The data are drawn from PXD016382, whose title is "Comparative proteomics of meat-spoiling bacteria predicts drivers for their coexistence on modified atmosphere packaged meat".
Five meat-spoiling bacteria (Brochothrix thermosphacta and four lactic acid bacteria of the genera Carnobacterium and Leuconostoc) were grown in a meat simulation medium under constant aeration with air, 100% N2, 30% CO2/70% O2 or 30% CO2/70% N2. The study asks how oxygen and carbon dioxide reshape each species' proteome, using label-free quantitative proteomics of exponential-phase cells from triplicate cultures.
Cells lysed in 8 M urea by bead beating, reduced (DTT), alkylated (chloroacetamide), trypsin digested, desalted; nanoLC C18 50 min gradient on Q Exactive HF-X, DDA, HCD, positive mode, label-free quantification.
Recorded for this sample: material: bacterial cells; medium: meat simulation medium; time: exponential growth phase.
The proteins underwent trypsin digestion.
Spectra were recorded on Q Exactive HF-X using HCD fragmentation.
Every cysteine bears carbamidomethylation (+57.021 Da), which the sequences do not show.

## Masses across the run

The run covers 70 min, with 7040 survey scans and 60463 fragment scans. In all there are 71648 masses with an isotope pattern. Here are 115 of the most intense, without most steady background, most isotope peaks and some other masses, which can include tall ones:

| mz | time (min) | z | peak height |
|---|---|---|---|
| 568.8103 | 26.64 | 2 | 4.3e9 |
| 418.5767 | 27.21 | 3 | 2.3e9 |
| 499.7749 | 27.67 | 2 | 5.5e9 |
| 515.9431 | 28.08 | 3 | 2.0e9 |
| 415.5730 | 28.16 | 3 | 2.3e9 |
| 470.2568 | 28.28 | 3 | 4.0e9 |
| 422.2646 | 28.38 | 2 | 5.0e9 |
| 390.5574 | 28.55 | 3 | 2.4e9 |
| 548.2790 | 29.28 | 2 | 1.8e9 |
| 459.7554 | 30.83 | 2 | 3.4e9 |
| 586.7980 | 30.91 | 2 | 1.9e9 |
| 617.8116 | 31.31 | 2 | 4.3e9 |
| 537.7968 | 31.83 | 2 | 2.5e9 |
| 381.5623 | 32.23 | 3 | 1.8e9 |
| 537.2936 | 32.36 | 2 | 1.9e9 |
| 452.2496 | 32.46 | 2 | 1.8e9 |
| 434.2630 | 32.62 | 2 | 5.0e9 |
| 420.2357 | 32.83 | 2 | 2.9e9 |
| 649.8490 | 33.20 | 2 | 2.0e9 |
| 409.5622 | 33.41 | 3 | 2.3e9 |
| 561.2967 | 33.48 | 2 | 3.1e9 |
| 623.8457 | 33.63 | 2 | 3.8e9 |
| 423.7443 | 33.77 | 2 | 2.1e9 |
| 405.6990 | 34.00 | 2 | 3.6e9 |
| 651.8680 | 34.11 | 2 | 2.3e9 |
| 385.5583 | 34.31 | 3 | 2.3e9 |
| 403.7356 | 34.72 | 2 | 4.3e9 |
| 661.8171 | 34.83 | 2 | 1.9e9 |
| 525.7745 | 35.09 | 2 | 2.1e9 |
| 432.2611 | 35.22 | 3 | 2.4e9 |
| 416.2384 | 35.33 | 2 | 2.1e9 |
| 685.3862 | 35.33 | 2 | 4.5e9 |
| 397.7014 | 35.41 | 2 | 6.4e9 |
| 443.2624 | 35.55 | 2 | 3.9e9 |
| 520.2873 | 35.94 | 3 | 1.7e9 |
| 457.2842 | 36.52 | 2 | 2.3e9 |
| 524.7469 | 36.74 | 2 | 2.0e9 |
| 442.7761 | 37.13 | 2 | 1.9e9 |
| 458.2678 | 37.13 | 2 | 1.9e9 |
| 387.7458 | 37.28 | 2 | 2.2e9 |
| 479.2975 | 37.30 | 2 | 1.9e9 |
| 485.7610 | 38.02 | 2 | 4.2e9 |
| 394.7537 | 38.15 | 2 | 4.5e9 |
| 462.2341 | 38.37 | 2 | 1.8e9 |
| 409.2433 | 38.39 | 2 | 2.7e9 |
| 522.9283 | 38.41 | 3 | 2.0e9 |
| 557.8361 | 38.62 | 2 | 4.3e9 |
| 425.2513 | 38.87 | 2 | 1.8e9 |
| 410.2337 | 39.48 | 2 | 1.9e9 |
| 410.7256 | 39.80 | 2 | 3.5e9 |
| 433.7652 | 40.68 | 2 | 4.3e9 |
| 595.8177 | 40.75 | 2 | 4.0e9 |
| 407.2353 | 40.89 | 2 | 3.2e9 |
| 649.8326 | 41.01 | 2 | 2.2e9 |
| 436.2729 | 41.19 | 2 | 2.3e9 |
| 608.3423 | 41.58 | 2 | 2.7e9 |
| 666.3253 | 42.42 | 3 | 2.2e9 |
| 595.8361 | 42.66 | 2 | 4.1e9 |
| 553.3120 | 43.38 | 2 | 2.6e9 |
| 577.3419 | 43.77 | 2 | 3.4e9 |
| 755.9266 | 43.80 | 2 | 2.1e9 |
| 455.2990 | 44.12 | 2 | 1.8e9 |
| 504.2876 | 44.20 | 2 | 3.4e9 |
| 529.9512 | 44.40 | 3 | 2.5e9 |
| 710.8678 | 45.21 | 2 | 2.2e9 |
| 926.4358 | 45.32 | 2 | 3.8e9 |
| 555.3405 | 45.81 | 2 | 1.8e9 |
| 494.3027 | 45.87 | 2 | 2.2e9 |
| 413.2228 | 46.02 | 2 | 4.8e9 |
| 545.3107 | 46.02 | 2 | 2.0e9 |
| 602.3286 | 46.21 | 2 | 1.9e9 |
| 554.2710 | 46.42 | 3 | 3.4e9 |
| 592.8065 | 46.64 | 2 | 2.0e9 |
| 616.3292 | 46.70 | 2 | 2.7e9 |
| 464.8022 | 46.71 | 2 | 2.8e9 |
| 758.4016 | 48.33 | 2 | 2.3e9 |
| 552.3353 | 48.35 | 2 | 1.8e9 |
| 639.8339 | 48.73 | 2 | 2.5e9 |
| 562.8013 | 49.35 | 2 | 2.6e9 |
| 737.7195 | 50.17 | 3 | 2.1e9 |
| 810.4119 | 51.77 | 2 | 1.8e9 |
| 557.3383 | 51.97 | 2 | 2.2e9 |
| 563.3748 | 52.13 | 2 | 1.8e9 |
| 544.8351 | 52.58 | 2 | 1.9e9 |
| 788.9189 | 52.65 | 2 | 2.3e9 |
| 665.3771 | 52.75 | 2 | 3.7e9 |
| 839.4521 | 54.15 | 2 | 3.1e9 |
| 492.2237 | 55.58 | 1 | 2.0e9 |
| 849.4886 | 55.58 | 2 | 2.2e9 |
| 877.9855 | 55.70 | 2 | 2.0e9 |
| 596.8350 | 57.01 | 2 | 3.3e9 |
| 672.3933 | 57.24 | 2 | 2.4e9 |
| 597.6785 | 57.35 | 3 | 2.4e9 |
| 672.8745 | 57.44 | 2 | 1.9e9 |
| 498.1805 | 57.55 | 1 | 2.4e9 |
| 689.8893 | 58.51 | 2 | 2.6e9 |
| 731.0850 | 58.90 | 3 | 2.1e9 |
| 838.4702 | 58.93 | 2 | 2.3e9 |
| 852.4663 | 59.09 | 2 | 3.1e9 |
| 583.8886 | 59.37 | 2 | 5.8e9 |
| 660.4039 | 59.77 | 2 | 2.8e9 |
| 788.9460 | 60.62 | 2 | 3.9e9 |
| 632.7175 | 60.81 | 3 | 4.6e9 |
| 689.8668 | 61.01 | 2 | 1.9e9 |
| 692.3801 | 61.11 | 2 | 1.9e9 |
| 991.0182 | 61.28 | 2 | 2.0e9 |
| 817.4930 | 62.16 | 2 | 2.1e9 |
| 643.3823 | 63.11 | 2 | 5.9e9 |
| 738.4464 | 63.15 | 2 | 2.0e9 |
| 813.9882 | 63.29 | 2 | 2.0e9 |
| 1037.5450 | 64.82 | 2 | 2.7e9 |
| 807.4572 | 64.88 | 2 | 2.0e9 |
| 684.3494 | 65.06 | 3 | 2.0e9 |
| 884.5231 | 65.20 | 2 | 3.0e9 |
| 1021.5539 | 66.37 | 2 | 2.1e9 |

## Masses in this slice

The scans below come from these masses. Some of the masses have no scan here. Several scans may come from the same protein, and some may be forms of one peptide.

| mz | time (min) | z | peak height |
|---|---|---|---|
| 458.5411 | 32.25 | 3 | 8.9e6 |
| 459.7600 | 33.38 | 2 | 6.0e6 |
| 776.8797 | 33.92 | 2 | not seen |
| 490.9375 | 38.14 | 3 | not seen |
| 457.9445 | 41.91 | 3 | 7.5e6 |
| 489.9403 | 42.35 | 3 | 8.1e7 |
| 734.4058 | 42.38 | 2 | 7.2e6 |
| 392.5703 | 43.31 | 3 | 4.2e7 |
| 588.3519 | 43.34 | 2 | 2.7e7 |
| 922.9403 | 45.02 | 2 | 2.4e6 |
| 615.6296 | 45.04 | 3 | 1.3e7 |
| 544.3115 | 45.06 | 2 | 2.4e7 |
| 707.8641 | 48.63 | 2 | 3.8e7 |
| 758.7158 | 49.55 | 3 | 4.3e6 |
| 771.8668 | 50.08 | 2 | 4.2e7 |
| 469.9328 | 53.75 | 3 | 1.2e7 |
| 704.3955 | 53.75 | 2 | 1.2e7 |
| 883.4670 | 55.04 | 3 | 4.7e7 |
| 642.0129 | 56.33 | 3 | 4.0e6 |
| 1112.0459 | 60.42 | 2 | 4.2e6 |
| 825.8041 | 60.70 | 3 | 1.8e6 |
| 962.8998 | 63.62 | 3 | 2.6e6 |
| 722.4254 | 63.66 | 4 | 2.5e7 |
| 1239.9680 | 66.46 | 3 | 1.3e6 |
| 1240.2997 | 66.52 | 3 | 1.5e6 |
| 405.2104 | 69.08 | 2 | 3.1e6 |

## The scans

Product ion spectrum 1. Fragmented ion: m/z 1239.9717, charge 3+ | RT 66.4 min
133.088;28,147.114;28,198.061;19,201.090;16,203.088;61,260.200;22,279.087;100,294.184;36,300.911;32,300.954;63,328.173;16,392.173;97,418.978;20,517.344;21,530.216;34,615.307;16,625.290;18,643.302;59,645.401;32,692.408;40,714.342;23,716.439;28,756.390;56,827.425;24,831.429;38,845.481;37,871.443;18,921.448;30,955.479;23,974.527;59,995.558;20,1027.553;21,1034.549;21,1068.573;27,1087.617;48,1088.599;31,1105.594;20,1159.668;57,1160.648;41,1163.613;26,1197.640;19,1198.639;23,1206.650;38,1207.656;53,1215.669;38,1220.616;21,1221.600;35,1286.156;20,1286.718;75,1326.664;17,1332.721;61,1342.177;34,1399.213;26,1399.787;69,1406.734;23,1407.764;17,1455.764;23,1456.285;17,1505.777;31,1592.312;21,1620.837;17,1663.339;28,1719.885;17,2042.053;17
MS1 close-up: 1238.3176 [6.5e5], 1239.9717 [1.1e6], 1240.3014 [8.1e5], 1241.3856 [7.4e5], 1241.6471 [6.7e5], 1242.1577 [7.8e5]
Matches:
1. MM(ox)LSGGNTLILDEPTNHLDLESITALNDGLLDFK selected as M+1 (0.80)
2. M(ox)MLSGGNTLILDEPTNHLDLESITALNDGLLDFK selected as M+1 (0.10)
Too few site-determining ions to place the modification firmly.
Protein: ABC transporter ATP-binding protein (ykpA, A0A1D2KY73)
Identified fragments, taking the likeliest candidate: 147.114 is y1 | 294.184 is y2 | 692.408 is y6 | 1034.549 is y9 | 1105.594 is y10 | 1206.650 is y11 | 1406.734 is y13 | 1163.613 is y21++ | 1505.777 is y27++ | 1663.339 is y31++ | 1719.885 is y32++ | 279.087 is b2 | 392.173 is b3 | 1342.177 is b25++ | 328.173 is b3-CH4SO | 1207.656 is y11 isotope

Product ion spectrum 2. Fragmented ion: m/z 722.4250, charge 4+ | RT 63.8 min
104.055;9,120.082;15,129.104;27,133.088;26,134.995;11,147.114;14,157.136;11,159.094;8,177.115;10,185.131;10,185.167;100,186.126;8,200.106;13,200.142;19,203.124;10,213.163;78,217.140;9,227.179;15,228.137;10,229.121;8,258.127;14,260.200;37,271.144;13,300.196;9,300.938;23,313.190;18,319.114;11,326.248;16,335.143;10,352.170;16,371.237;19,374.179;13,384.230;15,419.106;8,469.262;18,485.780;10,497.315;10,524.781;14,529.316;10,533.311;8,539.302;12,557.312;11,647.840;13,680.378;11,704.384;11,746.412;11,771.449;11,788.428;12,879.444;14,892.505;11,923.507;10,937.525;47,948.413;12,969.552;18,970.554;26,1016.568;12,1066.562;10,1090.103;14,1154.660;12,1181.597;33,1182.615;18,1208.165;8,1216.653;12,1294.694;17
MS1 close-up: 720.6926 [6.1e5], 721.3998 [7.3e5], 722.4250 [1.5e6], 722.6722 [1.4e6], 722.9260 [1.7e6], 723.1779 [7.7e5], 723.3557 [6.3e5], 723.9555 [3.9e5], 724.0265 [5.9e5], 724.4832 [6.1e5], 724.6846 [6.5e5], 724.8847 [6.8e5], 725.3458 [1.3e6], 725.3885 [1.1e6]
Matches:
1. VLLAQALFGKPDILLLDEPTNHLDLK (0.90)
Protein: ABC transporter ATP-binding protein (ykpA, A0A1D2KY73)
Identified fragments: 147.114 is y1 | 260.200 is y2 | 313.190 is y5++ | 937.525 is y8 | 469.262 is y8++ | 1066.562 is y9 | 1181.597 is y10 | 1294.694 is y11 | 647.840 is y11++ | 704.384 is y12++ | 923.507 is y16++ | 213.163 is b2 | 326.248 is b3 | 129.104 is y1-H2O | 524.781 is y9-H2O++ | 185.167 is a2 | 157.136 is int. LA-CO | 185.131 is int. LA | 186.126 is int. GK | 200.106 is int. AQ | 227.179 is int. LL | 229.121 is int. DI | 271.144 is int. AQA | 384.230 is int. LAQA | 120.082 is F immonium

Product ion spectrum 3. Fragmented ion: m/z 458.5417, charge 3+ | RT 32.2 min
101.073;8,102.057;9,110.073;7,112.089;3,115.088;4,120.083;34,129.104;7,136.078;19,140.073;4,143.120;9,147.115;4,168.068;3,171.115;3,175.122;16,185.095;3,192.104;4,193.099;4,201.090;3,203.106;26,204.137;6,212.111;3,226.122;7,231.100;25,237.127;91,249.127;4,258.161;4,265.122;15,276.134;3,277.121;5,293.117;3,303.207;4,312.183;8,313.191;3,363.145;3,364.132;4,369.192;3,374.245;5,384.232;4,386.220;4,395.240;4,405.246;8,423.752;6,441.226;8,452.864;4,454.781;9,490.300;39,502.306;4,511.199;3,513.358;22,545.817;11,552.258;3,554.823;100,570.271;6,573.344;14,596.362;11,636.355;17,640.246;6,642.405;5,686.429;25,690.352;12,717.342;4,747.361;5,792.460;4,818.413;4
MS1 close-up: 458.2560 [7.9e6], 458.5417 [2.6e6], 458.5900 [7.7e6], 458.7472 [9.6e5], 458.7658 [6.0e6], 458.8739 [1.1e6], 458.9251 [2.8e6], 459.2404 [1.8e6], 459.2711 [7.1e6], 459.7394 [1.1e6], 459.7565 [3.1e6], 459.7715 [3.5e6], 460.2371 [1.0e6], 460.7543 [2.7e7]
Matches:
1. QDHFEFEEHR (0.99)
Protein: ABC transporter ATP-binding protein (ykpA, A0A1D2KY73)
Identified fragments: 175.122 is y1 | 312.183 is y2 | 441.226 is y3 | 570.271 is y4 | 717.342 is y5 | 212.111 is y3-H2O++ | 552.258 is y4-H2O | 363.145 is b3-H2O | 364.132 is b3-NH3 | 511.199 is b4-NH3 | 640.246 is b5-NH3 | 101.073 is a1 | 452.864 is prec-NH3+++ | 102.057 is E immonium | 110.073 is H immonium | 112.089 is R-NH3 immonium | 120.083 is F immonium

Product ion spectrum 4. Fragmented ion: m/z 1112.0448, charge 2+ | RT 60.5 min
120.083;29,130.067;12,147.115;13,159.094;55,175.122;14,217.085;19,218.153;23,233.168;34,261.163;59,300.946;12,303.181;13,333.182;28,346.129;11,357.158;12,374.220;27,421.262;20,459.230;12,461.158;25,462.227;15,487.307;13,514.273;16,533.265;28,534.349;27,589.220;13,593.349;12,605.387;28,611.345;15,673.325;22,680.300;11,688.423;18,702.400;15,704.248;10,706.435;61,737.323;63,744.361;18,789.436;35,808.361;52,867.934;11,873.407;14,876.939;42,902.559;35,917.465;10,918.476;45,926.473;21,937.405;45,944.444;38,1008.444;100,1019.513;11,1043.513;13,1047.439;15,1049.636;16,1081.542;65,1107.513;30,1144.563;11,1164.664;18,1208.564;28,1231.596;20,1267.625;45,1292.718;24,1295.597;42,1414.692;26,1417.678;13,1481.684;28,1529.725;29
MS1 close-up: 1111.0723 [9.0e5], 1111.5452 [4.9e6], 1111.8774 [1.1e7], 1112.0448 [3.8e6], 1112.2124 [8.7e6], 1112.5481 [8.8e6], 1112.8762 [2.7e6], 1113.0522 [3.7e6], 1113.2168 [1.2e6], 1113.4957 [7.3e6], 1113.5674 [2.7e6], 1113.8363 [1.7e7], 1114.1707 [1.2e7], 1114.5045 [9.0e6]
Matches:
1. LFVGNYDFWYESSQLAQR (0.99)
Protein: ABC transporter ATP-binding protein (ykpA, A0A1D2KY73)
Identified fragments: 175.122 is y1 | 303.181 is y2 | 374.220 is y3 | 487.307 is y4 | 702.400 is y6 | 789.436 is y7 | 918.476 is y8 | 1081.542 is y9 | 1267.625 is y10 | 1414.692 is y11 | 1529.725 is y12 | 261.163 is b2 | 514.273 is b5-NH3 | 233.168 is a2 | 120.083 is F immonium | 159.094 is W immonium

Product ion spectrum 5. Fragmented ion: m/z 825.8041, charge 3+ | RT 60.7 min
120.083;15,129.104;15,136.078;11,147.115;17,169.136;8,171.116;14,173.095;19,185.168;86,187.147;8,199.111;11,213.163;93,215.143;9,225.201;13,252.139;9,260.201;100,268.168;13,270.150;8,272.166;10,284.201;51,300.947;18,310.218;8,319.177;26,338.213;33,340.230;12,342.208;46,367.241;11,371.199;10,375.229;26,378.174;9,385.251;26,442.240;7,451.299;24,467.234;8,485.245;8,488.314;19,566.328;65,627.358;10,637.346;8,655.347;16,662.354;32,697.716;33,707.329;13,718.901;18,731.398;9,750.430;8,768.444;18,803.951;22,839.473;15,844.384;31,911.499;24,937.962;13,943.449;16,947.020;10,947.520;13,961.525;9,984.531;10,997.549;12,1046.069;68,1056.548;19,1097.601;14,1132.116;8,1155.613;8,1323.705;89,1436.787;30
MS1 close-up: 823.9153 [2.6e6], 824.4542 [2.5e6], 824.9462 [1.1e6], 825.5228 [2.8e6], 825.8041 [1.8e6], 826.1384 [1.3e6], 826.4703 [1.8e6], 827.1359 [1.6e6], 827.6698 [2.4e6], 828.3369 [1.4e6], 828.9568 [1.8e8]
Matches:
1. IVATPTAGSAGILPAVLVHCLDSGR (0.90)
Protein: L-serine dehydratase (sdaAA, A0A1D2LXS2)
Identified fragments: 319.177 is y3 | 707.329 is y6 | 844.384 is y7 | 943.449 is y8 | 1056.548 is y9 | 1155.613 is y10 | 1323.705 is y12 | 662.354 is y12++ | 1436.787 is y13 | 718.901 is y13++ | 803.951 is y15++ | 839.473 is y16++ | 911.499 is y18++ | 947.020 is y19++ | 997.549 is y20++ | 1046.069 is y21++ | 731.398 is y22+++ | 1132.116 is y23++ | 213.163 is b2 | 284.201 is b3 | 385.251 is b4 | 367.241 is b4-H2O | 185.168 is a2 | 171.116 is int. VA | 173.095 is int. AT | 199.111 is int. TP | 252.139 is int. ATP-H2O | 268.168 is int. PAV | 270.150 is int. ATP | 272.166 is int. VAT | 371.199 is int. ATPT | 485.245 is int. PTAGSA | 947.520 is y19++ isotope

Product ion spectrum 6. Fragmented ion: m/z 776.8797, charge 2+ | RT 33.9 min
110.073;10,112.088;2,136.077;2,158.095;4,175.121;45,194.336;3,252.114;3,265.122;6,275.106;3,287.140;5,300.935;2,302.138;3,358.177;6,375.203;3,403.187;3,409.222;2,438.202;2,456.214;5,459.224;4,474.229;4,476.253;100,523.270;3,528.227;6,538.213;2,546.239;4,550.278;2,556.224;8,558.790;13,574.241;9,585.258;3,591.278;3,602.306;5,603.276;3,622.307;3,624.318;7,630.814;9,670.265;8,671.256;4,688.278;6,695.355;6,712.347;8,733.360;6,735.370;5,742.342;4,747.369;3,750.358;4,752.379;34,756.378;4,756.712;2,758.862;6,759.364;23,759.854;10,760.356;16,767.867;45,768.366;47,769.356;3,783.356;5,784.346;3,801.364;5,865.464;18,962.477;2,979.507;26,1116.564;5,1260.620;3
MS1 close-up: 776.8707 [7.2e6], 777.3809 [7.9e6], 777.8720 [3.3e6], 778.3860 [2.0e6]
Matches:
1. EYGSHNLGATNSFR (0.90)
Protein: Glycerol-3-phosphate acyltransferase (plsY, A0A1D2L603)
Identified fragments: 175.121 is y1 | 409.222 is y3 | 523.270 is y4 | 624.318 is y5 | 695.355 is y6 | 752.379 is y7 | 865.464 is y8 | 979.507 is y9 | 1116.564 is y10 | 558.790 is y10++ | 602.306 is y11++ | 1260.620 is y12 | 630.814 is y12++ | 712.347 is y13++ | 688.278 is b6 | 801.364 is b7 | 158.095 is y1-NH3 | 962.477 is y9-NH3 | 550.278 is y10-NH3++ | 622.307 is y12-NH3++ | 275.106 is b2-H2O | 556.224 is b5-H2O | 670.265 is b6-H2O | 671.256 is b6-NH3 | 783.356 is b7-H2O | 456.214 is b9-H2O++ | 265.122 is a2 | 767.867 is prec-H2O++ | 252.114 is int. HN | 287.140 is int. ATN | 110.073 is H immonium | 112.088 is R-NH3 immonium | 136.077 is Y immonium | 768.366 is prec-H2O++ isotope

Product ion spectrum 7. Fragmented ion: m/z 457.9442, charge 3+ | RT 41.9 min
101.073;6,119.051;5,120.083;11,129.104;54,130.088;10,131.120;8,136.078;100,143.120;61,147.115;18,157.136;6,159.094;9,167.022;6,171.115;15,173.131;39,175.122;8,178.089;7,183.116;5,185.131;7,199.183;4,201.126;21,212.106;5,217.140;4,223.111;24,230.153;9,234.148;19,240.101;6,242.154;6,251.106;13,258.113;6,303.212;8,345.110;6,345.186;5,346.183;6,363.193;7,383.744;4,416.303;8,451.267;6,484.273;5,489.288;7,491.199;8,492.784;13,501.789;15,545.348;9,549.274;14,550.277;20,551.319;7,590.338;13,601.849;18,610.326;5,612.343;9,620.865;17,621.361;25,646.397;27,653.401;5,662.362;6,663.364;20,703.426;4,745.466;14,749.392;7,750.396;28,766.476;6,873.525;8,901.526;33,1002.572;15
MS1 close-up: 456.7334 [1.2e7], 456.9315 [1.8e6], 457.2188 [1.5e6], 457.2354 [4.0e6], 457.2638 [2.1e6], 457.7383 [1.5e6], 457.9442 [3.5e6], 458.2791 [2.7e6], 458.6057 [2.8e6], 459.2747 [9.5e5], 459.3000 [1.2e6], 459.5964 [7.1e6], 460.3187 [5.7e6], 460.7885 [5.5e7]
Matches:
1. IQTKPTITWGVK (0.90)
Protein: Glutamine ABC transporter (Glutamine-binding lipoprotein) (glnH, A0A2X0S2C1)
Identified fragments: 147.115 is y1 | 489.288 is y4 | 590.338 is y5 | 703.426 is y6 | 901.526 is y8 | 451.267 is y8++ | 242.154 is b2 | 129.104 is y1-H2O | 130.088 is y1-NH3 | 620.865 is y11-H2O++ | 621.361 is y11-NH3++ | 101.073 is Q immonium | 159.094 is W immonium
Likely interfering peptide: GLTVEQVTELRK, 3+, precursor 458.27. Ions: 171.115 is b2 | 416.303 is y3 | 545.348 is y4 | 646.397 is y5 | 745.466 is y6 | 873.525 is y7 | 1002.572 is y8

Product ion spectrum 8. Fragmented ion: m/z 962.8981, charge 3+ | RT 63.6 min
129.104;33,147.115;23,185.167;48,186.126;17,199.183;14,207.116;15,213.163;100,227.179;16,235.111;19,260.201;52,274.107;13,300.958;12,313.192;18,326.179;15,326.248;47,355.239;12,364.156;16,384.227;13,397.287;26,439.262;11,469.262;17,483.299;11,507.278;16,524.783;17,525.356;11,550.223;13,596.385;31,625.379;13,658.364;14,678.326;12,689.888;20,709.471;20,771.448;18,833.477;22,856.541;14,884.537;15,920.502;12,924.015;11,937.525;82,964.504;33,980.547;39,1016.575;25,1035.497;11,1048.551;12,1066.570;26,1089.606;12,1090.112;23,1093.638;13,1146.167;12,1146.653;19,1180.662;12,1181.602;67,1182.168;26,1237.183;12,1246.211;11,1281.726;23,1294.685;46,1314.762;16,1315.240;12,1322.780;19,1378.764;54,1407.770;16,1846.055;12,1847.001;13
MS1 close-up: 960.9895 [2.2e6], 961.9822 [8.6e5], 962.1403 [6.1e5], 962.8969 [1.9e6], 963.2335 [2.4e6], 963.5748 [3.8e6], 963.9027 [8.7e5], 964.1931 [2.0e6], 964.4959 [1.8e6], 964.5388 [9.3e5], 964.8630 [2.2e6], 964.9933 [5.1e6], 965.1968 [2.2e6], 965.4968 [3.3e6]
Same neutral mass as scan 2, in a different charge state and at about the same time. The peaks in common include that scan's y1, y2, y5++, y8, y8++, y9, y10 and y11.
Matches:
1. VLLAQALFGKPDILLLDEPTNHLDLK (0.99)
Protein: ABC transporter ATP-binding protein (ykpA, A0A1D2KY73)
Identified fragments: 147.115 is y1 | 260.201 is y2 | 625.379 is y5 | 313.192 is y5++ | 937.525 is y8 | 469.262 is y8++ | 1066.570 is y9 | 1181.602 is y10 | 1294.685 is y11 | 1407.770 is y12 | 1089.606 is y19++ | 213.163 is b2 | 326.248 is b3 | 397.287 is b4 | 596.385 is b6 | 709.471 is b7 | 856.541 is b8 | 129.104 is y1-H2O | 920.502 is y8-NH3 | 1048.551 is y9-H2O | 524.783 is y9-H2O++ | 1237.183 is y22-NH3++ | 185.167 is a2 | 186.126 is int. GK | 199.183 is int. LL-CO | 227.179 is int. LL | 326.179 is int. PDI | 384.227 is int. LAQA | 439.262 is int. PDIL | 1090.112 is y19++ isotope

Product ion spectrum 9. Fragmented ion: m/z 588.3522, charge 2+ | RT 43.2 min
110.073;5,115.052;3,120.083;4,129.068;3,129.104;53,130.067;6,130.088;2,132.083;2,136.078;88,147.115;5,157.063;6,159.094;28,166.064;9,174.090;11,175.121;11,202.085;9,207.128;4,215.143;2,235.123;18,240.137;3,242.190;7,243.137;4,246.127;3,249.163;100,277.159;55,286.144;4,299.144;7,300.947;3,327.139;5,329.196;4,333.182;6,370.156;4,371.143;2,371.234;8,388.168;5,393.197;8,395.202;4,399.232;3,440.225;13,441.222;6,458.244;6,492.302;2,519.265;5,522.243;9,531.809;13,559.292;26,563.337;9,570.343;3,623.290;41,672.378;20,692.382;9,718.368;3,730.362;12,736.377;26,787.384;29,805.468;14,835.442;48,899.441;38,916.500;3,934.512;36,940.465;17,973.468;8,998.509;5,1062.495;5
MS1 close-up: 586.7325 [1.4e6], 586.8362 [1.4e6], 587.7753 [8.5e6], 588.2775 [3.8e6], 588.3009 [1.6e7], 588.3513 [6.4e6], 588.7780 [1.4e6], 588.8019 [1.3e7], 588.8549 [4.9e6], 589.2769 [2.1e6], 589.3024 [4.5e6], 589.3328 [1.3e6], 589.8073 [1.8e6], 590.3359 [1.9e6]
Matches:
1. IKELEAFVAR (0.90)
Protein: ABC transporter ATP-binding protein (ykpA, A0A1D2KY73)
Identified fragments: 175.121 is y1 | 492.302 is y4 | 563.337 is y5 | 692.382 is y6 | 805.468 is y7 | 934.512 is y8 | 531.809 is y9++ | 242.190 is b2 | 371.234 is b3 | 916.500 is y8-H2O | 120.083 is F immonium
Likely interfering peptide: LYYLTEAM(ox)R, 2+, precursor 588.30. Ions: 277.159 is b2 | 393.197 is y3 | 440.225 is b3 | 522.243 is y4 | 623.290 is y5 | 736.377 is y6 | 899.441 is y7

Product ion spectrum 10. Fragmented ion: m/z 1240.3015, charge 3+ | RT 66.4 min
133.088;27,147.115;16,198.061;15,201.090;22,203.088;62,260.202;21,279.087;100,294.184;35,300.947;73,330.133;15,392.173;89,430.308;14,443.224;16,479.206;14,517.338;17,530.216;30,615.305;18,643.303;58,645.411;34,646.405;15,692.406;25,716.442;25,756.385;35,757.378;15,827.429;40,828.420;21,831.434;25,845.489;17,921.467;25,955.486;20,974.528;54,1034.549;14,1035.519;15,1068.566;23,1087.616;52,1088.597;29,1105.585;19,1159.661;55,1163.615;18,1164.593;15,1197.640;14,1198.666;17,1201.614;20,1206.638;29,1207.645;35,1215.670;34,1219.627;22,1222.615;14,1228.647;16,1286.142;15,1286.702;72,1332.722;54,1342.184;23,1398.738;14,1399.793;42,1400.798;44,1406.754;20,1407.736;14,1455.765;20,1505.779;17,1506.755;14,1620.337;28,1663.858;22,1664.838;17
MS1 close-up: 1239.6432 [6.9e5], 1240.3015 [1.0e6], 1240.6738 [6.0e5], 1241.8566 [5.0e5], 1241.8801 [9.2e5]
Matches:
1. M(ox)MLSGGN(deam)TLILDEPTNHLDLESITALNDGLLDFK selected as M+1 (0.65)
2. MM(ox)LSGGNTLILDEPTNHLDLESITALNDGLLDFK selected as M+2 (0.20)
Protein: ABC transporter ATP-binding protein (ykpA, A0A1D2KY73)
Identified fragments, taking the likeliest candidate: 147.115 is y1 | 294.184 is y2 | 692.406 is y6 | 921.467 is y8 | 1034.549 is y9 | 1105.585 is y10 | 1206.638 is y11 | 1406.754 is y13 | 1163.615 is y21++ | 1342.184 is y24++ | 1398.738 is y25++ | 1505.779 is y27++ | 1620.337 is y30++ | 1663.858 is y31++ | 279.087 is b2 | 392.173 is b3 | 479.206 is b4 | 1219.627 is y22-NH3++ | 1207.645 is y11 isotope

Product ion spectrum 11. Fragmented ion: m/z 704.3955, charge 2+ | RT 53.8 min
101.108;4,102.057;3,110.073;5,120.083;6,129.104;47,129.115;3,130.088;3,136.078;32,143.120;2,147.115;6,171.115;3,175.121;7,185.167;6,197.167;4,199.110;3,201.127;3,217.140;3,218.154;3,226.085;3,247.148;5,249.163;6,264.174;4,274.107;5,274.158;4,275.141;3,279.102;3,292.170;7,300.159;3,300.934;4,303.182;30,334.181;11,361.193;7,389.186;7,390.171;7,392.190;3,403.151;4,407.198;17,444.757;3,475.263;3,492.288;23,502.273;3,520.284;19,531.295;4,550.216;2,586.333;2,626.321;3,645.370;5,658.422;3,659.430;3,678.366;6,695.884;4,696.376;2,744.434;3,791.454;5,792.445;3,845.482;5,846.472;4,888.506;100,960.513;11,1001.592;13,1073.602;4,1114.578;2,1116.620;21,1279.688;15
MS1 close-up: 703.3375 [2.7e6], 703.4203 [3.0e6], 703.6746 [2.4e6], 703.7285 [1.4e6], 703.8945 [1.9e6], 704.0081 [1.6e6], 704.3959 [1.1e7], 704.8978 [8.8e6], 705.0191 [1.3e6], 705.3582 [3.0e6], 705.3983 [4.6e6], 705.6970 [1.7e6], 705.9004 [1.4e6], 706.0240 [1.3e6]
Matches:
1. KYDIPLFIDGAR (0.99)
Protein: Low specificity L-threonine aldolase (CNY62_00475, A0A1D2LK26)
Identified fragments: 175.121 is y1 | 303.182 is y3 | 531.295 is y5 | 678.366 is y6 | 791.454 is y7 | 888.506 is y8 | 444.757 is y8++ | 1001.592 is y9 | 1116.620 is y10 | 1279.688 is y11 | 292.170 is b2 | 407.198 is b3 | 520.284 is b4 | 274.158 is b2-H2O | 275.141 is b2-NH3 | 389.186 is b3-H2O | 390.171 is b3-NH3 | 502.273 is b4-H2O | 101.108 is a1 | 264.174 is a2 | 492.288 is a4 | 695.884 is prec-NH3++ | 279.102 is int. YD | 392.190 is int. YDI | 586.333 is int. PLFID | 120.083 is F immonium | 129.115 is R immonium | 136.078 is Y immonium

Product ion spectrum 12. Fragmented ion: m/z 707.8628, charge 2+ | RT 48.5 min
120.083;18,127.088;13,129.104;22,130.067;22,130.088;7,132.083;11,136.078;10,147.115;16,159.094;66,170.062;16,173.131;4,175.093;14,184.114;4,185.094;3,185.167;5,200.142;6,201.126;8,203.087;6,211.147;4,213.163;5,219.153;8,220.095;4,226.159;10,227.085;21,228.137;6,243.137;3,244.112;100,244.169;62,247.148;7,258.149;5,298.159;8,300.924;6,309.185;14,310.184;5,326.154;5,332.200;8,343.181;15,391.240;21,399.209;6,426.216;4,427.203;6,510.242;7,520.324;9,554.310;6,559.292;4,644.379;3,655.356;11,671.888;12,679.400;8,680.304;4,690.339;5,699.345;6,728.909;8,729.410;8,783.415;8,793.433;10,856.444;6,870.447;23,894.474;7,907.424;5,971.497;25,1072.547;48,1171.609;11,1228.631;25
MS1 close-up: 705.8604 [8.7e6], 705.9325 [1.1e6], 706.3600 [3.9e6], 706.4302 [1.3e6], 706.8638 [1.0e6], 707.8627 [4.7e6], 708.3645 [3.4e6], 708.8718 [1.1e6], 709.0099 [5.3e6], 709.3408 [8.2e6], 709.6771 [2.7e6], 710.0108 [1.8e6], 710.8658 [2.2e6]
Matches:
1. WGVTTSQTYFPK (0.99)
Protein: ABC transporter ATP-binding protein (ykpA, A0A1D2KY73)
Identified fragments: 147.115 is y1 | 244.169 is y2 | 391.240 is y3 | 554.310 is y4 | 655.356 is y5 | 783.415 is y6 | 870.447 is y7 | 971.497 is y8 | 1072.547 is y9 | 1171.609 is y10 | 1228.631 is y11 | 244.112 is b2 | 343.181 is b3 | 129.104 is y1-H2O | 130.088 is y1-NH3 | 226.159 is y2-H2O | 426.216 is b4-H2O | 699.345 is prec-NH3++ | 173.131 is int. VT-CO | 201.126 is int. VT | 258.149 is int. GVT | 120.083 is F immonium | 136.078 is Y immonium | 159.094 is W immonium

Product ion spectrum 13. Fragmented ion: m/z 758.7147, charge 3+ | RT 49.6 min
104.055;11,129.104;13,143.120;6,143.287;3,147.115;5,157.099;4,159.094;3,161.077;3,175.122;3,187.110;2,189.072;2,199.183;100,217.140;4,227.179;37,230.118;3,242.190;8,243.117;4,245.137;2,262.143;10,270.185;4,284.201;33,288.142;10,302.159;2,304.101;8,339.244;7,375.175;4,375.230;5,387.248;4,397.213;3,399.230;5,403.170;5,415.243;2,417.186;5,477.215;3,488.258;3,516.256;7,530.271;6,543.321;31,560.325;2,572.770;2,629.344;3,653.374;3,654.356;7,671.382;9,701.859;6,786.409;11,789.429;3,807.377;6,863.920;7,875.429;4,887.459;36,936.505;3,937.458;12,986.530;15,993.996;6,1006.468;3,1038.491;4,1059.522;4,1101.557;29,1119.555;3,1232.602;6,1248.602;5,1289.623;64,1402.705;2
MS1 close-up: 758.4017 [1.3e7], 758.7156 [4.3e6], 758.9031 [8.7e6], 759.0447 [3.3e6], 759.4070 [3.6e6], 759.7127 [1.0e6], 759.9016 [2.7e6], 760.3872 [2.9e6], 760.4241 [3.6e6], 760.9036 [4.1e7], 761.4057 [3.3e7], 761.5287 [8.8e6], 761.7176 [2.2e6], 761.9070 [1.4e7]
Matches:
1. GVMLFICHDHQFTQSLANR (0.90)
Protein: ABC transporter ATP-binding protein (ykpA, A0A1D2KY73)
Identified fragments: 175.122 is y1 | 560.325 is y5 | 789.429 is y7 | 936.505 is y8 | 807.377 is y13++ | 863.920 is y14++ | 937.458 is y15++ | 993.996 is y16++ | 1059.522 is y17++ | 157.099 is b2 | 288.142 is b3 | 129.104 is a2 | 104.055 is M immonium
Likely interfering peptide: IIGMDVTDQPALDK, 2+, precursor 758.40. Ions: 147.115 is y1 | 227.179 is b2 | 262.143 is y2 | 284.201 is b3 | 375.230 is y3 | 415.243 is b4 | 530.271 is b5 | 543.321 is y5 | 629.344 is b6 | 671.382 is y6 | 786.409 is y7 | 887.459 is y8 | 986.530 is y9 | 1101.557 is y10 | 1232.602 is y11 | 1289.623 is y12 | 1402.705 is y13

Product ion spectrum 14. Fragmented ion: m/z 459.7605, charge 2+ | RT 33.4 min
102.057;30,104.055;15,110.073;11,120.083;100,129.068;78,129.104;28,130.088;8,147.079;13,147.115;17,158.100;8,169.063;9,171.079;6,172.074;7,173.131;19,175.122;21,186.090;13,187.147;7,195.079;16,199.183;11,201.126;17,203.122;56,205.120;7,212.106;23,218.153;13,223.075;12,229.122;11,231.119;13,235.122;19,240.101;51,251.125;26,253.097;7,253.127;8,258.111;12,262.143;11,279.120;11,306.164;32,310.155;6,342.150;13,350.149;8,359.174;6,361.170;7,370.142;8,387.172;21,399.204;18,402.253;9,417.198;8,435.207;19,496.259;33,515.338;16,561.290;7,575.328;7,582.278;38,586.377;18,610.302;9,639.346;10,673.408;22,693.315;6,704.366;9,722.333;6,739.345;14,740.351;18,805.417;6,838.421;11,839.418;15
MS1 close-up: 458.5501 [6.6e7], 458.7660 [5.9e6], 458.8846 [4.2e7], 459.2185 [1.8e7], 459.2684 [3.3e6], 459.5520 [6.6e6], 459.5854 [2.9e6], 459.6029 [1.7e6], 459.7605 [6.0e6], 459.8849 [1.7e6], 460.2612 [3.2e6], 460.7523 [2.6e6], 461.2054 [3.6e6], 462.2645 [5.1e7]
Matches:
1. GSTSAINIR (0.90)
Protein: Glutamine ABC transporter (Glutamine-binding lipoprotein) (glnH, A0A2X0S2C1)
Identified fragments: 175.122 is y1 | 402.253 is y3 | 515.338 is y4 | 586.377 is y5 | 673.408 is y6
Likely interfering peptide: EQFMVENPHDK, 3+, precursor 458.55. Ions: 147.115 is y1 | 258.111 is b2 | 262.143 is y2 | 399.204 is y3 | 496.259 is y4 | 610.302 is y5 | 739.345 is y6 | 838.421 is y7

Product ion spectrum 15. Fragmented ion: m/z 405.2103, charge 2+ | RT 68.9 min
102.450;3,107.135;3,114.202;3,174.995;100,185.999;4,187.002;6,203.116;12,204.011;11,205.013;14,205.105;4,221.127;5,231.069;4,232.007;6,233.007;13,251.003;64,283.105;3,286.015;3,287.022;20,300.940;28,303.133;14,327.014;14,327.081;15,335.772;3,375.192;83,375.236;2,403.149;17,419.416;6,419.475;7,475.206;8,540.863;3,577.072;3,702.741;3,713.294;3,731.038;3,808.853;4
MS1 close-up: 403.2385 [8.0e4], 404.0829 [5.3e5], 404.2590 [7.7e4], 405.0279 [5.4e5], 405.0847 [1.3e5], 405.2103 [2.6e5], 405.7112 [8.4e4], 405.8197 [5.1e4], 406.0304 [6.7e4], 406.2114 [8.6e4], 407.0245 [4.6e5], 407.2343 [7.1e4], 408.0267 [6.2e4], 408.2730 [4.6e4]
Matches: none found

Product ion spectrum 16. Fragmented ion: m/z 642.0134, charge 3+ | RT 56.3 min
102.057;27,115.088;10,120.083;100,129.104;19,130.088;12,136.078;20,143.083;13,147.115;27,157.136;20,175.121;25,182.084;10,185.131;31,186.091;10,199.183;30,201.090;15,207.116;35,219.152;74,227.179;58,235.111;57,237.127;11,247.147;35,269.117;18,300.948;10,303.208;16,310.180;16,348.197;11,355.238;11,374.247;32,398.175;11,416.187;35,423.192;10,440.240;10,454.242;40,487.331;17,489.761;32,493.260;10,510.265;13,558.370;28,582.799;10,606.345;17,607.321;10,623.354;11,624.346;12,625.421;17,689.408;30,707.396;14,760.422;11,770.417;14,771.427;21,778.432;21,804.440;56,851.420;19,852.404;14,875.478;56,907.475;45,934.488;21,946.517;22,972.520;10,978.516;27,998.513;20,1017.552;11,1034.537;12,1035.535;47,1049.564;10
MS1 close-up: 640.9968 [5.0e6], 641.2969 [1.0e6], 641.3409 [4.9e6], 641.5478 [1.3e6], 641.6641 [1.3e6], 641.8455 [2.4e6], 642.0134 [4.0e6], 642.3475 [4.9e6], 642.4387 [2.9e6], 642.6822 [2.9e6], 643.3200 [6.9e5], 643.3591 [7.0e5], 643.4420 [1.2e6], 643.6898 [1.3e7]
Matches:
1. NGLHALTAEAAADMALAGVK (0.99)
Protein: L-serine dehydratase (sdaAA, A0A1D2LXS2)
Identified fragments: 147.115 is y1 | 303.208 is y3 | 374.247 is y4 | 487.331 is y5 | 558.370 is y6 | 689.408 is y7 | 804.440 is y8 | 875.478 is y9 | 946.517 is y10 | 1017.552 is y11 | 493.260 is b5 | 606.345 is b6 | 707.396 is b7 | 778.432 is b8 | 907.475 is b9 | 454.242 is b9++ | 978.516 is b10 | 489.761 is b10++ | 129.104 is y1-H2O | 130.088 is y1-NH3 | 760.422 is b8-H2O | 102.057 is E immonium
Likely interfering peptide: VFTYFLAEYK, 2+, precursor 640.84. Ions: 247.147 is b2 | 310.180 is y2 | 348.197 is b3 | 510.265 is y4 | 623.354 is y5 | 770.417 is y6 | 1034.537 is y8

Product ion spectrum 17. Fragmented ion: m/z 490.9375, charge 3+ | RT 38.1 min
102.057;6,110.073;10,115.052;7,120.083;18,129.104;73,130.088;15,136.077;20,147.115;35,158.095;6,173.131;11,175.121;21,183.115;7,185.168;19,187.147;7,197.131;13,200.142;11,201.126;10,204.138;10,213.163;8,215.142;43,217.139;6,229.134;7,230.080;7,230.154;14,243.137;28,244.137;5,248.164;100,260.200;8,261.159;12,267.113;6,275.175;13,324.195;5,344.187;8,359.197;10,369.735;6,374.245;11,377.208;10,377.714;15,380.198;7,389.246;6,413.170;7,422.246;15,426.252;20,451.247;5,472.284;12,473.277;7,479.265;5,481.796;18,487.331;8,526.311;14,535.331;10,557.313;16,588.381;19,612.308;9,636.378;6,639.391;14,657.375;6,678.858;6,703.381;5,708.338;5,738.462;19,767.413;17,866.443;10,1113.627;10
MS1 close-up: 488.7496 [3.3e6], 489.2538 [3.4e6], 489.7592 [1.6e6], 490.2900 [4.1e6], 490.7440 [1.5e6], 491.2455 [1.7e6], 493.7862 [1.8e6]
Matches:
1. NNEPKH(ox)FTNLIK (0.50)
2. NNEP(ox)KHFTNLIK (0.20)
Too few site-determining ions to place the modification firmly.
Protein: Low specificity L-threonine aldolase (CNY62_00475, A0A1D2LK26), if the peptide is right
Identified fragments, taking the likeliest candidate: 147.115 is y1 | 260.200 is y2 | 187.147 is y3++ | 487.331 is y4 | 588.381 is y5 | 129.104 is y1-H2O | 130.088 is y1-NH3 | 102.057 is E immonium | 110.073 is H immonium | 120.083 is F immonium

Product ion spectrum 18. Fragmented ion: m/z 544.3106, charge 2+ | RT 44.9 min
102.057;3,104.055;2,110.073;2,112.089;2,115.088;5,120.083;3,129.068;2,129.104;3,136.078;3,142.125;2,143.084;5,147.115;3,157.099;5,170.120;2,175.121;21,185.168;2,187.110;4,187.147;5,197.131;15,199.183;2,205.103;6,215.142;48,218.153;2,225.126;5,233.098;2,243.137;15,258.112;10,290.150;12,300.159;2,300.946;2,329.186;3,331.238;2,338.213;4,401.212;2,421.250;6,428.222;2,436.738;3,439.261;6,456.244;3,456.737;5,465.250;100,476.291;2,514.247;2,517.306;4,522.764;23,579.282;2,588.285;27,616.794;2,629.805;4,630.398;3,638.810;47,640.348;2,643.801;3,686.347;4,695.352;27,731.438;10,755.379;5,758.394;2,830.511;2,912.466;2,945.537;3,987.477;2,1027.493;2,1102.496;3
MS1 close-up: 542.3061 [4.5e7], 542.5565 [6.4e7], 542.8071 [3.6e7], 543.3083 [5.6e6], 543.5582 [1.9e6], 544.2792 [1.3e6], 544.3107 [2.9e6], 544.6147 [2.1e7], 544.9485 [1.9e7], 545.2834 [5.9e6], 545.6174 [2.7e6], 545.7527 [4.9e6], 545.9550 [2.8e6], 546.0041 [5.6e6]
Matches:
1. AADVTIADIAK (0.90)
Protein: Low specificity L-threonine aldolase (CNY62_00475, A0A1D2LK26)
Identified fragments: 147.115 is y1 | 218.153 is y2 | 331.238 is y3 | 517.306 is y5 | 731.438 is y7 | 830.511 is y8 | 945.537 is y9 | 143.084 is b2 | 258.112 is b3 | 129.104 is y1-H2O | 115.088 is a2

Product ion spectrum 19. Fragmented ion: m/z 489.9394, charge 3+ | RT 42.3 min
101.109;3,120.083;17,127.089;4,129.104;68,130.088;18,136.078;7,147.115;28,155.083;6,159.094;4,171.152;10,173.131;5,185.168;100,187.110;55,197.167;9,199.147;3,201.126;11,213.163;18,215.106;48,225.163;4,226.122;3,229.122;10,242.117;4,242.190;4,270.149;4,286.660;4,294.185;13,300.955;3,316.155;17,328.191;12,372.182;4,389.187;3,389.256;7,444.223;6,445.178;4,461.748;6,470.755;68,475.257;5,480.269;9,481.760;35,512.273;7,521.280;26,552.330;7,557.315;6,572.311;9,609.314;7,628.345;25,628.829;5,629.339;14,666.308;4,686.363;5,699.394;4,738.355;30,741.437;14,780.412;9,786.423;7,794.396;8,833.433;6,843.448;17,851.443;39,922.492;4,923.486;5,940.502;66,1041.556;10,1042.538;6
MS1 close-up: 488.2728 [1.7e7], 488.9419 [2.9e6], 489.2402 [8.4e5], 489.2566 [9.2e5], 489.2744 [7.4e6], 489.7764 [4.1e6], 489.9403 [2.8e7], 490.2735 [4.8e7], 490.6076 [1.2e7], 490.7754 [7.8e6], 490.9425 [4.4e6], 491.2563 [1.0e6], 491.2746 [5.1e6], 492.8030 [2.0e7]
Matches:
1. VIDVTPGSFYNKK (0.99)
Protein: ABC transporter ATP-binding protein (ykpA, A0A1D2KY73)
Identified fragments: 147.115 is y1 | 389.256 is y3 | 699.394 is y5 | 786.423 is y6 | 843.448 is y7 | 940.502 is y8 | 470.755 is y8++ | 1041.556 is y9 | 521.280 is y9++ | 213.163 is b2 | 328.191 is b3 | 129.104 is y1-H2O | 130.088 is y1-NH3 | 922.492 is y8-H2O | 461.748 is y8-H2O++ | 512.273 is y9-H2O++ | 185.168 is a2 | 127.089 is int. PG-CO | 155.083 is int. PG | 173.131 is int. VT-CO | 187.110 is int. DV-CO | 201.126 is int. VT | 215.106 is int. DV | 229.122 is int. ID | 242.117 is int. PGS | 316.155 is int. DVT | 389.187 is int. PGSF | 101.109 is K immonium | 120.083 is F immonium | 136.078 is Y immonium

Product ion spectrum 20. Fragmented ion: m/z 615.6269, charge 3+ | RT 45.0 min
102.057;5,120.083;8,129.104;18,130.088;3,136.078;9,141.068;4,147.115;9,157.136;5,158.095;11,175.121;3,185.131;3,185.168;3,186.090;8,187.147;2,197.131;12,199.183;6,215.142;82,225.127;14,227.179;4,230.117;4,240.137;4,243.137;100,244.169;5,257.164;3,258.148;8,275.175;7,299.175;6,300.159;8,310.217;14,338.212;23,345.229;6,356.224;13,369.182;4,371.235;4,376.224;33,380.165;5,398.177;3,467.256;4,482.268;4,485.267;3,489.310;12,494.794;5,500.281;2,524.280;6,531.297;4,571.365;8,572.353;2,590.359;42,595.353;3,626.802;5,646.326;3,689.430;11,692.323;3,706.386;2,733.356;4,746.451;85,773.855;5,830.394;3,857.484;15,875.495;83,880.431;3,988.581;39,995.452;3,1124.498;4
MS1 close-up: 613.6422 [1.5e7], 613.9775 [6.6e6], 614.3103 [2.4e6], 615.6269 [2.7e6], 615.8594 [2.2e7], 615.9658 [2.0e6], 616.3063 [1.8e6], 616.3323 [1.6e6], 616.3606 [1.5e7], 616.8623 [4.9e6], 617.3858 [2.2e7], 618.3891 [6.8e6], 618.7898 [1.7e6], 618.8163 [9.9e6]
Matches:
1. NAIYMKEDFSDADGLR (0.90)
Protein: ABC transporter ATP-binding protein (ykpA, A0A1D2KY73)
Identified fragments: 175.121 is y1 | 345.229 is y3 | 531.297 is y5 | 646.326 is y6 | 733.356 is y7 | 880.431 is y8 | 995.452 is y9 | 1124.498 is y10 | 626.802 is y11++ | 692.323 is y12++ | 773.855 is y13++ | 830.394 is y14++ | 186.090 is b2 | 299.175 is b3 | 158.095 is a2 | 102.057 is E immonium | 120.083 is F immonium | 136.078 is Y immonium
Likely interfering peptide: ELIEGVTITQK, 2+, precursor 615.86. Ions: 147.115 is y1 | 243.137 is b2 | 275.175 is y2 | 356.224 is b3 | 376.224 is y3 | 485.267 is b4 | 489.310 is y4 | 590.359 is y5 | 689.430 is y6 | 746.451 is y7 | 875.495 is y8 | 988.581 is y9

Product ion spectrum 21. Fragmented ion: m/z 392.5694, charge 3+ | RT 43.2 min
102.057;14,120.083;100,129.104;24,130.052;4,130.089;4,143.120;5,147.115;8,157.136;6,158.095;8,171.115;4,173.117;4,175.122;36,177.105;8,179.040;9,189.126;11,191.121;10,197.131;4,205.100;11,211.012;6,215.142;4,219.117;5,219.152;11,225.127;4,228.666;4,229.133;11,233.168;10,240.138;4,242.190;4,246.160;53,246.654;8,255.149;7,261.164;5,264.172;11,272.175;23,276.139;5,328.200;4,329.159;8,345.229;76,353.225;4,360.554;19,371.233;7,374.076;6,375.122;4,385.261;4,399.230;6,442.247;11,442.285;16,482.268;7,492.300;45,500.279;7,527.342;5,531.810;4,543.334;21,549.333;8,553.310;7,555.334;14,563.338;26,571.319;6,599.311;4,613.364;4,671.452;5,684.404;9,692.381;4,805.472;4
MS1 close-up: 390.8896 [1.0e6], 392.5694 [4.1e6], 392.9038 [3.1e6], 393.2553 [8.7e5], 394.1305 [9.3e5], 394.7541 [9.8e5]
The same neutral mass as scan 9, in a different charge state and at about the same time. Recurring here: scan 9's b2, b3, y1, y4, y5, y6, y7 and y9++.
Matches:
1. IKELEAFVAR (0.99)
Protein: ABC transporter ATP-binding protein (ykpA, A0A1D2KY73)
Identified fragments: 175.122 is y1 | 246.160 is y2 | 345.229 is y3 | 173.117 is y3++ | 492.300 is y4 | 246.654 is y4++ | 563.338 is y5 | 692.381 is y6 | 805.472 is y7 | 531.810 is y9++ | 242.190 is b2 | 371.233 is b3 | 613.364 is b5 | 684.404 is b6 | 158.095 is y1-NH3 | 229.133 is y2-NH3 | 328.200 is y3-NH3 | 353.225 is b3-H2O | 143.120 is int. VA-CO | 171.115 is int. VA | 191.121 is int. AF-CO | 219.117 is int. AF | 500.279 is int. KELE | 102.057 is E immonium | 120.083 is F immonium

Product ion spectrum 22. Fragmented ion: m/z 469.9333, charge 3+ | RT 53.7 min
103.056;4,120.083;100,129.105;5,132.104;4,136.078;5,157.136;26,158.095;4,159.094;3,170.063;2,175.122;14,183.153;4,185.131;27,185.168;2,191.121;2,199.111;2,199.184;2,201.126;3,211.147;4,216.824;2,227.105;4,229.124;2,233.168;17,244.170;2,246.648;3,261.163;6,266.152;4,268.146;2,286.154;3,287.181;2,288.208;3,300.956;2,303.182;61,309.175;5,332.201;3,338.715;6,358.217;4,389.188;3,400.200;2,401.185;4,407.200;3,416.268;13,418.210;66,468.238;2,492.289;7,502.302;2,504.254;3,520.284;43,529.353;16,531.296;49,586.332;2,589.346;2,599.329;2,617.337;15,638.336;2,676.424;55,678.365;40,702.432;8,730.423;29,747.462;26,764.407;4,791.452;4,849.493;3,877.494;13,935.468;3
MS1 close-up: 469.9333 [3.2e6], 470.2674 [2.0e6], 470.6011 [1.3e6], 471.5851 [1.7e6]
Same neutral mass as scan 11, at another charge and at about the same time. The peaks in common include scan 11's b3, b4, y1, y3, y5, y6 and y7.
Matches:
1. KYDIPLFIDGAR (0.99)
Protein: Low specificity L-threonine aldolase (CNY62_00475, A0A1D2LK26)
Identified fragments: 175.122 is y1 | 303.182 is y3 | 418.210 is y4 | 531.296 is y5 | 266.152 is y5++ | 678.365 is y6 | 791.452 is y7 | 407.200 is b3 | 520.284 is b4 | 617.337 is b5 | 309.175 is b5++ | 730.423 is b6 | 877.494 is b7 | 158.095 is y1-NH3 | 286.154 is y3-NH3 | 400.200 is y4-H2O | 401.185 is y4-NH3 | 492.289 is y9-H2O++ | 389.188 is b3-H2O | 599.329 is b5-H2O | 589.346 is a5 | 702.432 is a6 | 849.493 is a7 | 183.153 is int. IP-CO | 211.147 is int. IP | 233.168 is int. LF-CO | 261.163 is int. LF | 358.217 is int. PLF | 586.332 is int. PLFID | 120.083 is F immonium | 136.078 is Y immonium

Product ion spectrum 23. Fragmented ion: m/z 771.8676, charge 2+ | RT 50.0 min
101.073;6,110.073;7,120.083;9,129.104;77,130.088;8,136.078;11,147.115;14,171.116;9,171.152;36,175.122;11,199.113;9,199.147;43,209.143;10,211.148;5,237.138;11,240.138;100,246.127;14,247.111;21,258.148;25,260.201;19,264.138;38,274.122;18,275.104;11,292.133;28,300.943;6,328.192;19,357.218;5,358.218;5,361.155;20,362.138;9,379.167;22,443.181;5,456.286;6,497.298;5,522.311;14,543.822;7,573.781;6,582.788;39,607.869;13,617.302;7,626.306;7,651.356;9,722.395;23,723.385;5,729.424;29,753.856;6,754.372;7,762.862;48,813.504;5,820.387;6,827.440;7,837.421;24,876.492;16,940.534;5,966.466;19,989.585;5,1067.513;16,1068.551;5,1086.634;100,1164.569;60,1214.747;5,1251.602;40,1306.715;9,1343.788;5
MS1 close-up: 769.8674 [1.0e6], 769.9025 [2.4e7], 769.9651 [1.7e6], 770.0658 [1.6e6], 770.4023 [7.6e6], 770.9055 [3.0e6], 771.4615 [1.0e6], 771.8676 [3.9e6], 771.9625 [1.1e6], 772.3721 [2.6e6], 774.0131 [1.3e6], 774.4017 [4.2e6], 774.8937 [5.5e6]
Matches:
1. QYSPTEDAESFLR (0.99)
Protein: ABC transporter ATP-binding protein (ykpA, A0A1D2KY73)
Identified fragments: 175.122 is y1 | 522.311 is y4 | 651.356 is y5 | 722.395 is y6 | 837.421 is y7 | 966.466 is y8 | 1067.513 is y9 | 1164.569 is y10 | 582.788 is y10++ | 1251.602 is y11 | 626.306 is y11++ | 292.133 is b2 | 379.167 is b3 | 573.781 is y10-H2O++ | 617.302 is y11-H2O++ | 274.122 is b2-H2O | 275.104 is b2-NH3 | 361.155 is b3-H2O | 362.138 is b3-NH3 | 101.073 is a1 | 264.138 is a2 | 762.862 is prec-H2O++ | 443.181 is int. PTED | 120.083 is F immonium | 136.078 is Y immonium

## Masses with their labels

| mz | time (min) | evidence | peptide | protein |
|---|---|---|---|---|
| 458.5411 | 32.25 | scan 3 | QDHFEFEEHR | ykpA |
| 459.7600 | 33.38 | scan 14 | GSTSAINIR | glnH |
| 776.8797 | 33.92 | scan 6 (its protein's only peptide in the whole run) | EYGSHNLGATNSFR | plsY (rests on one peptide) |
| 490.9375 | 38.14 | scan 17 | NNEPKH(ox)FTNLIK (uncertain) | Low specificity L-threonine aldolase (A0A1D2LK26), if the peptide is right |
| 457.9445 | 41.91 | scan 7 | IQTKPTITWGVK | glnH |
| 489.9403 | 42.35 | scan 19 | VIDVTPGSFYNKK | ykpA |
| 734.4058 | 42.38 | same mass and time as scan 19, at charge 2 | VIDVTPGSFYNKK | ykpA |
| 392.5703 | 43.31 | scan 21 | IKELEAFVAR | ykpA |
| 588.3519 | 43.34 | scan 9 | IKELEAFVAR | ykpA |
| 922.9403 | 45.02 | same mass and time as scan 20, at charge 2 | NAIYMKEDFSDADGLR | ykpA |
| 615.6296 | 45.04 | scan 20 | NAIYMKEDFSDADGLR | ykpA |
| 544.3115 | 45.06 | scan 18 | AADVTIADIAK | Low specificity L-threonine aldolase (A0A1D2LK26) |
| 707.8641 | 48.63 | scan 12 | WGVTTSQTYFPK | ykpA |
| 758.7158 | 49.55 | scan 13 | GVMLFICHDHQFTQSLANR | ykpA |
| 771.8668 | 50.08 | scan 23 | QYSPTEDAESFLR | ykpA |
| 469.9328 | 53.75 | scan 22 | KYDIPLFIDGAR | Low specificity L-threonine aldolase (A0A1D2LK26) |
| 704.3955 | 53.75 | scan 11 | KYDIPLFIDGAR | Low specificity L-threonine aldolase (A0A1D2LK26) |
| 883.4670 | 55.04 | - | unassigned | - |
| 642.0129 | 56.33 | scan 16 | NGLHALTAEAAADMALAGVK | sdaAA |
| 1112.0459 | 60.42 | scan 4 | LFVGNYDFWYESSQLAQR | ykpA |
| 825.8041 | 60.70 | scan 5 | IVATPTAGSAGILPAVLVHCLDSGR | sdaAA |
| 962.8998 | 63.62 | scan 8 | VLLAQALFGKPDILLLDEPTNHLDLK | ykpA |
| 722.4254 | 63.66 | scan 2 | VLLAQALFGKPDILLLDEPTNHLDLK | ykpA |
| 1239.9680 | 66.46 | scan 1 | MM(ox)LSGGNTLILDEPTNHLDLESITALNDGLLDFK selected as M+1 (site uncertain) | ykpA |
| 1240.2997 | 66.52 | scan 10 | M(ox)MLSGGN(deam)TLILDEPTNHLDLESITALNDGLLDFK selected as M+1 (modification uncertain) | ykpA |
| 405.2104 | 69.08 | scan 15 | unassigned | - |

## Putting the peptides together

- Scans 1, 2, 3, 4, 8, 9, 10, 12, 13, 19, 20, 21 and 23: 10 peptides of ABC transporter ATP-binding protein (ykpA, A0A1D2KY73). These scans cover residues 72-81, 101-116, 165-190, 233-250, 263-272, 378-389, 408-420 and 453-518 of its 529 residues.
- Scans 5 and 16: 2 peptides of L-serine dehydratase (sdaAA, A0A1D2LXS2). These scans cover residues 111-135 and 225-244 of its 300 residues.
- Scans 7 and 14: 2 peptides of Glutamine ABC transporter (Glutamine-binding lipoprotein) (glnH, A0A2X0S2C1). These scans cover residues 32-43 and 155-163 of its 261 residues.
- Scans 11, 18 and 22: 2 peptides of Low specificity L-threonine aldolase (CNY62_00475, A0A1D2LK26). These scans cover residues 165-176 and 185-195 of its 341 residues. Scan 17 may belong here too.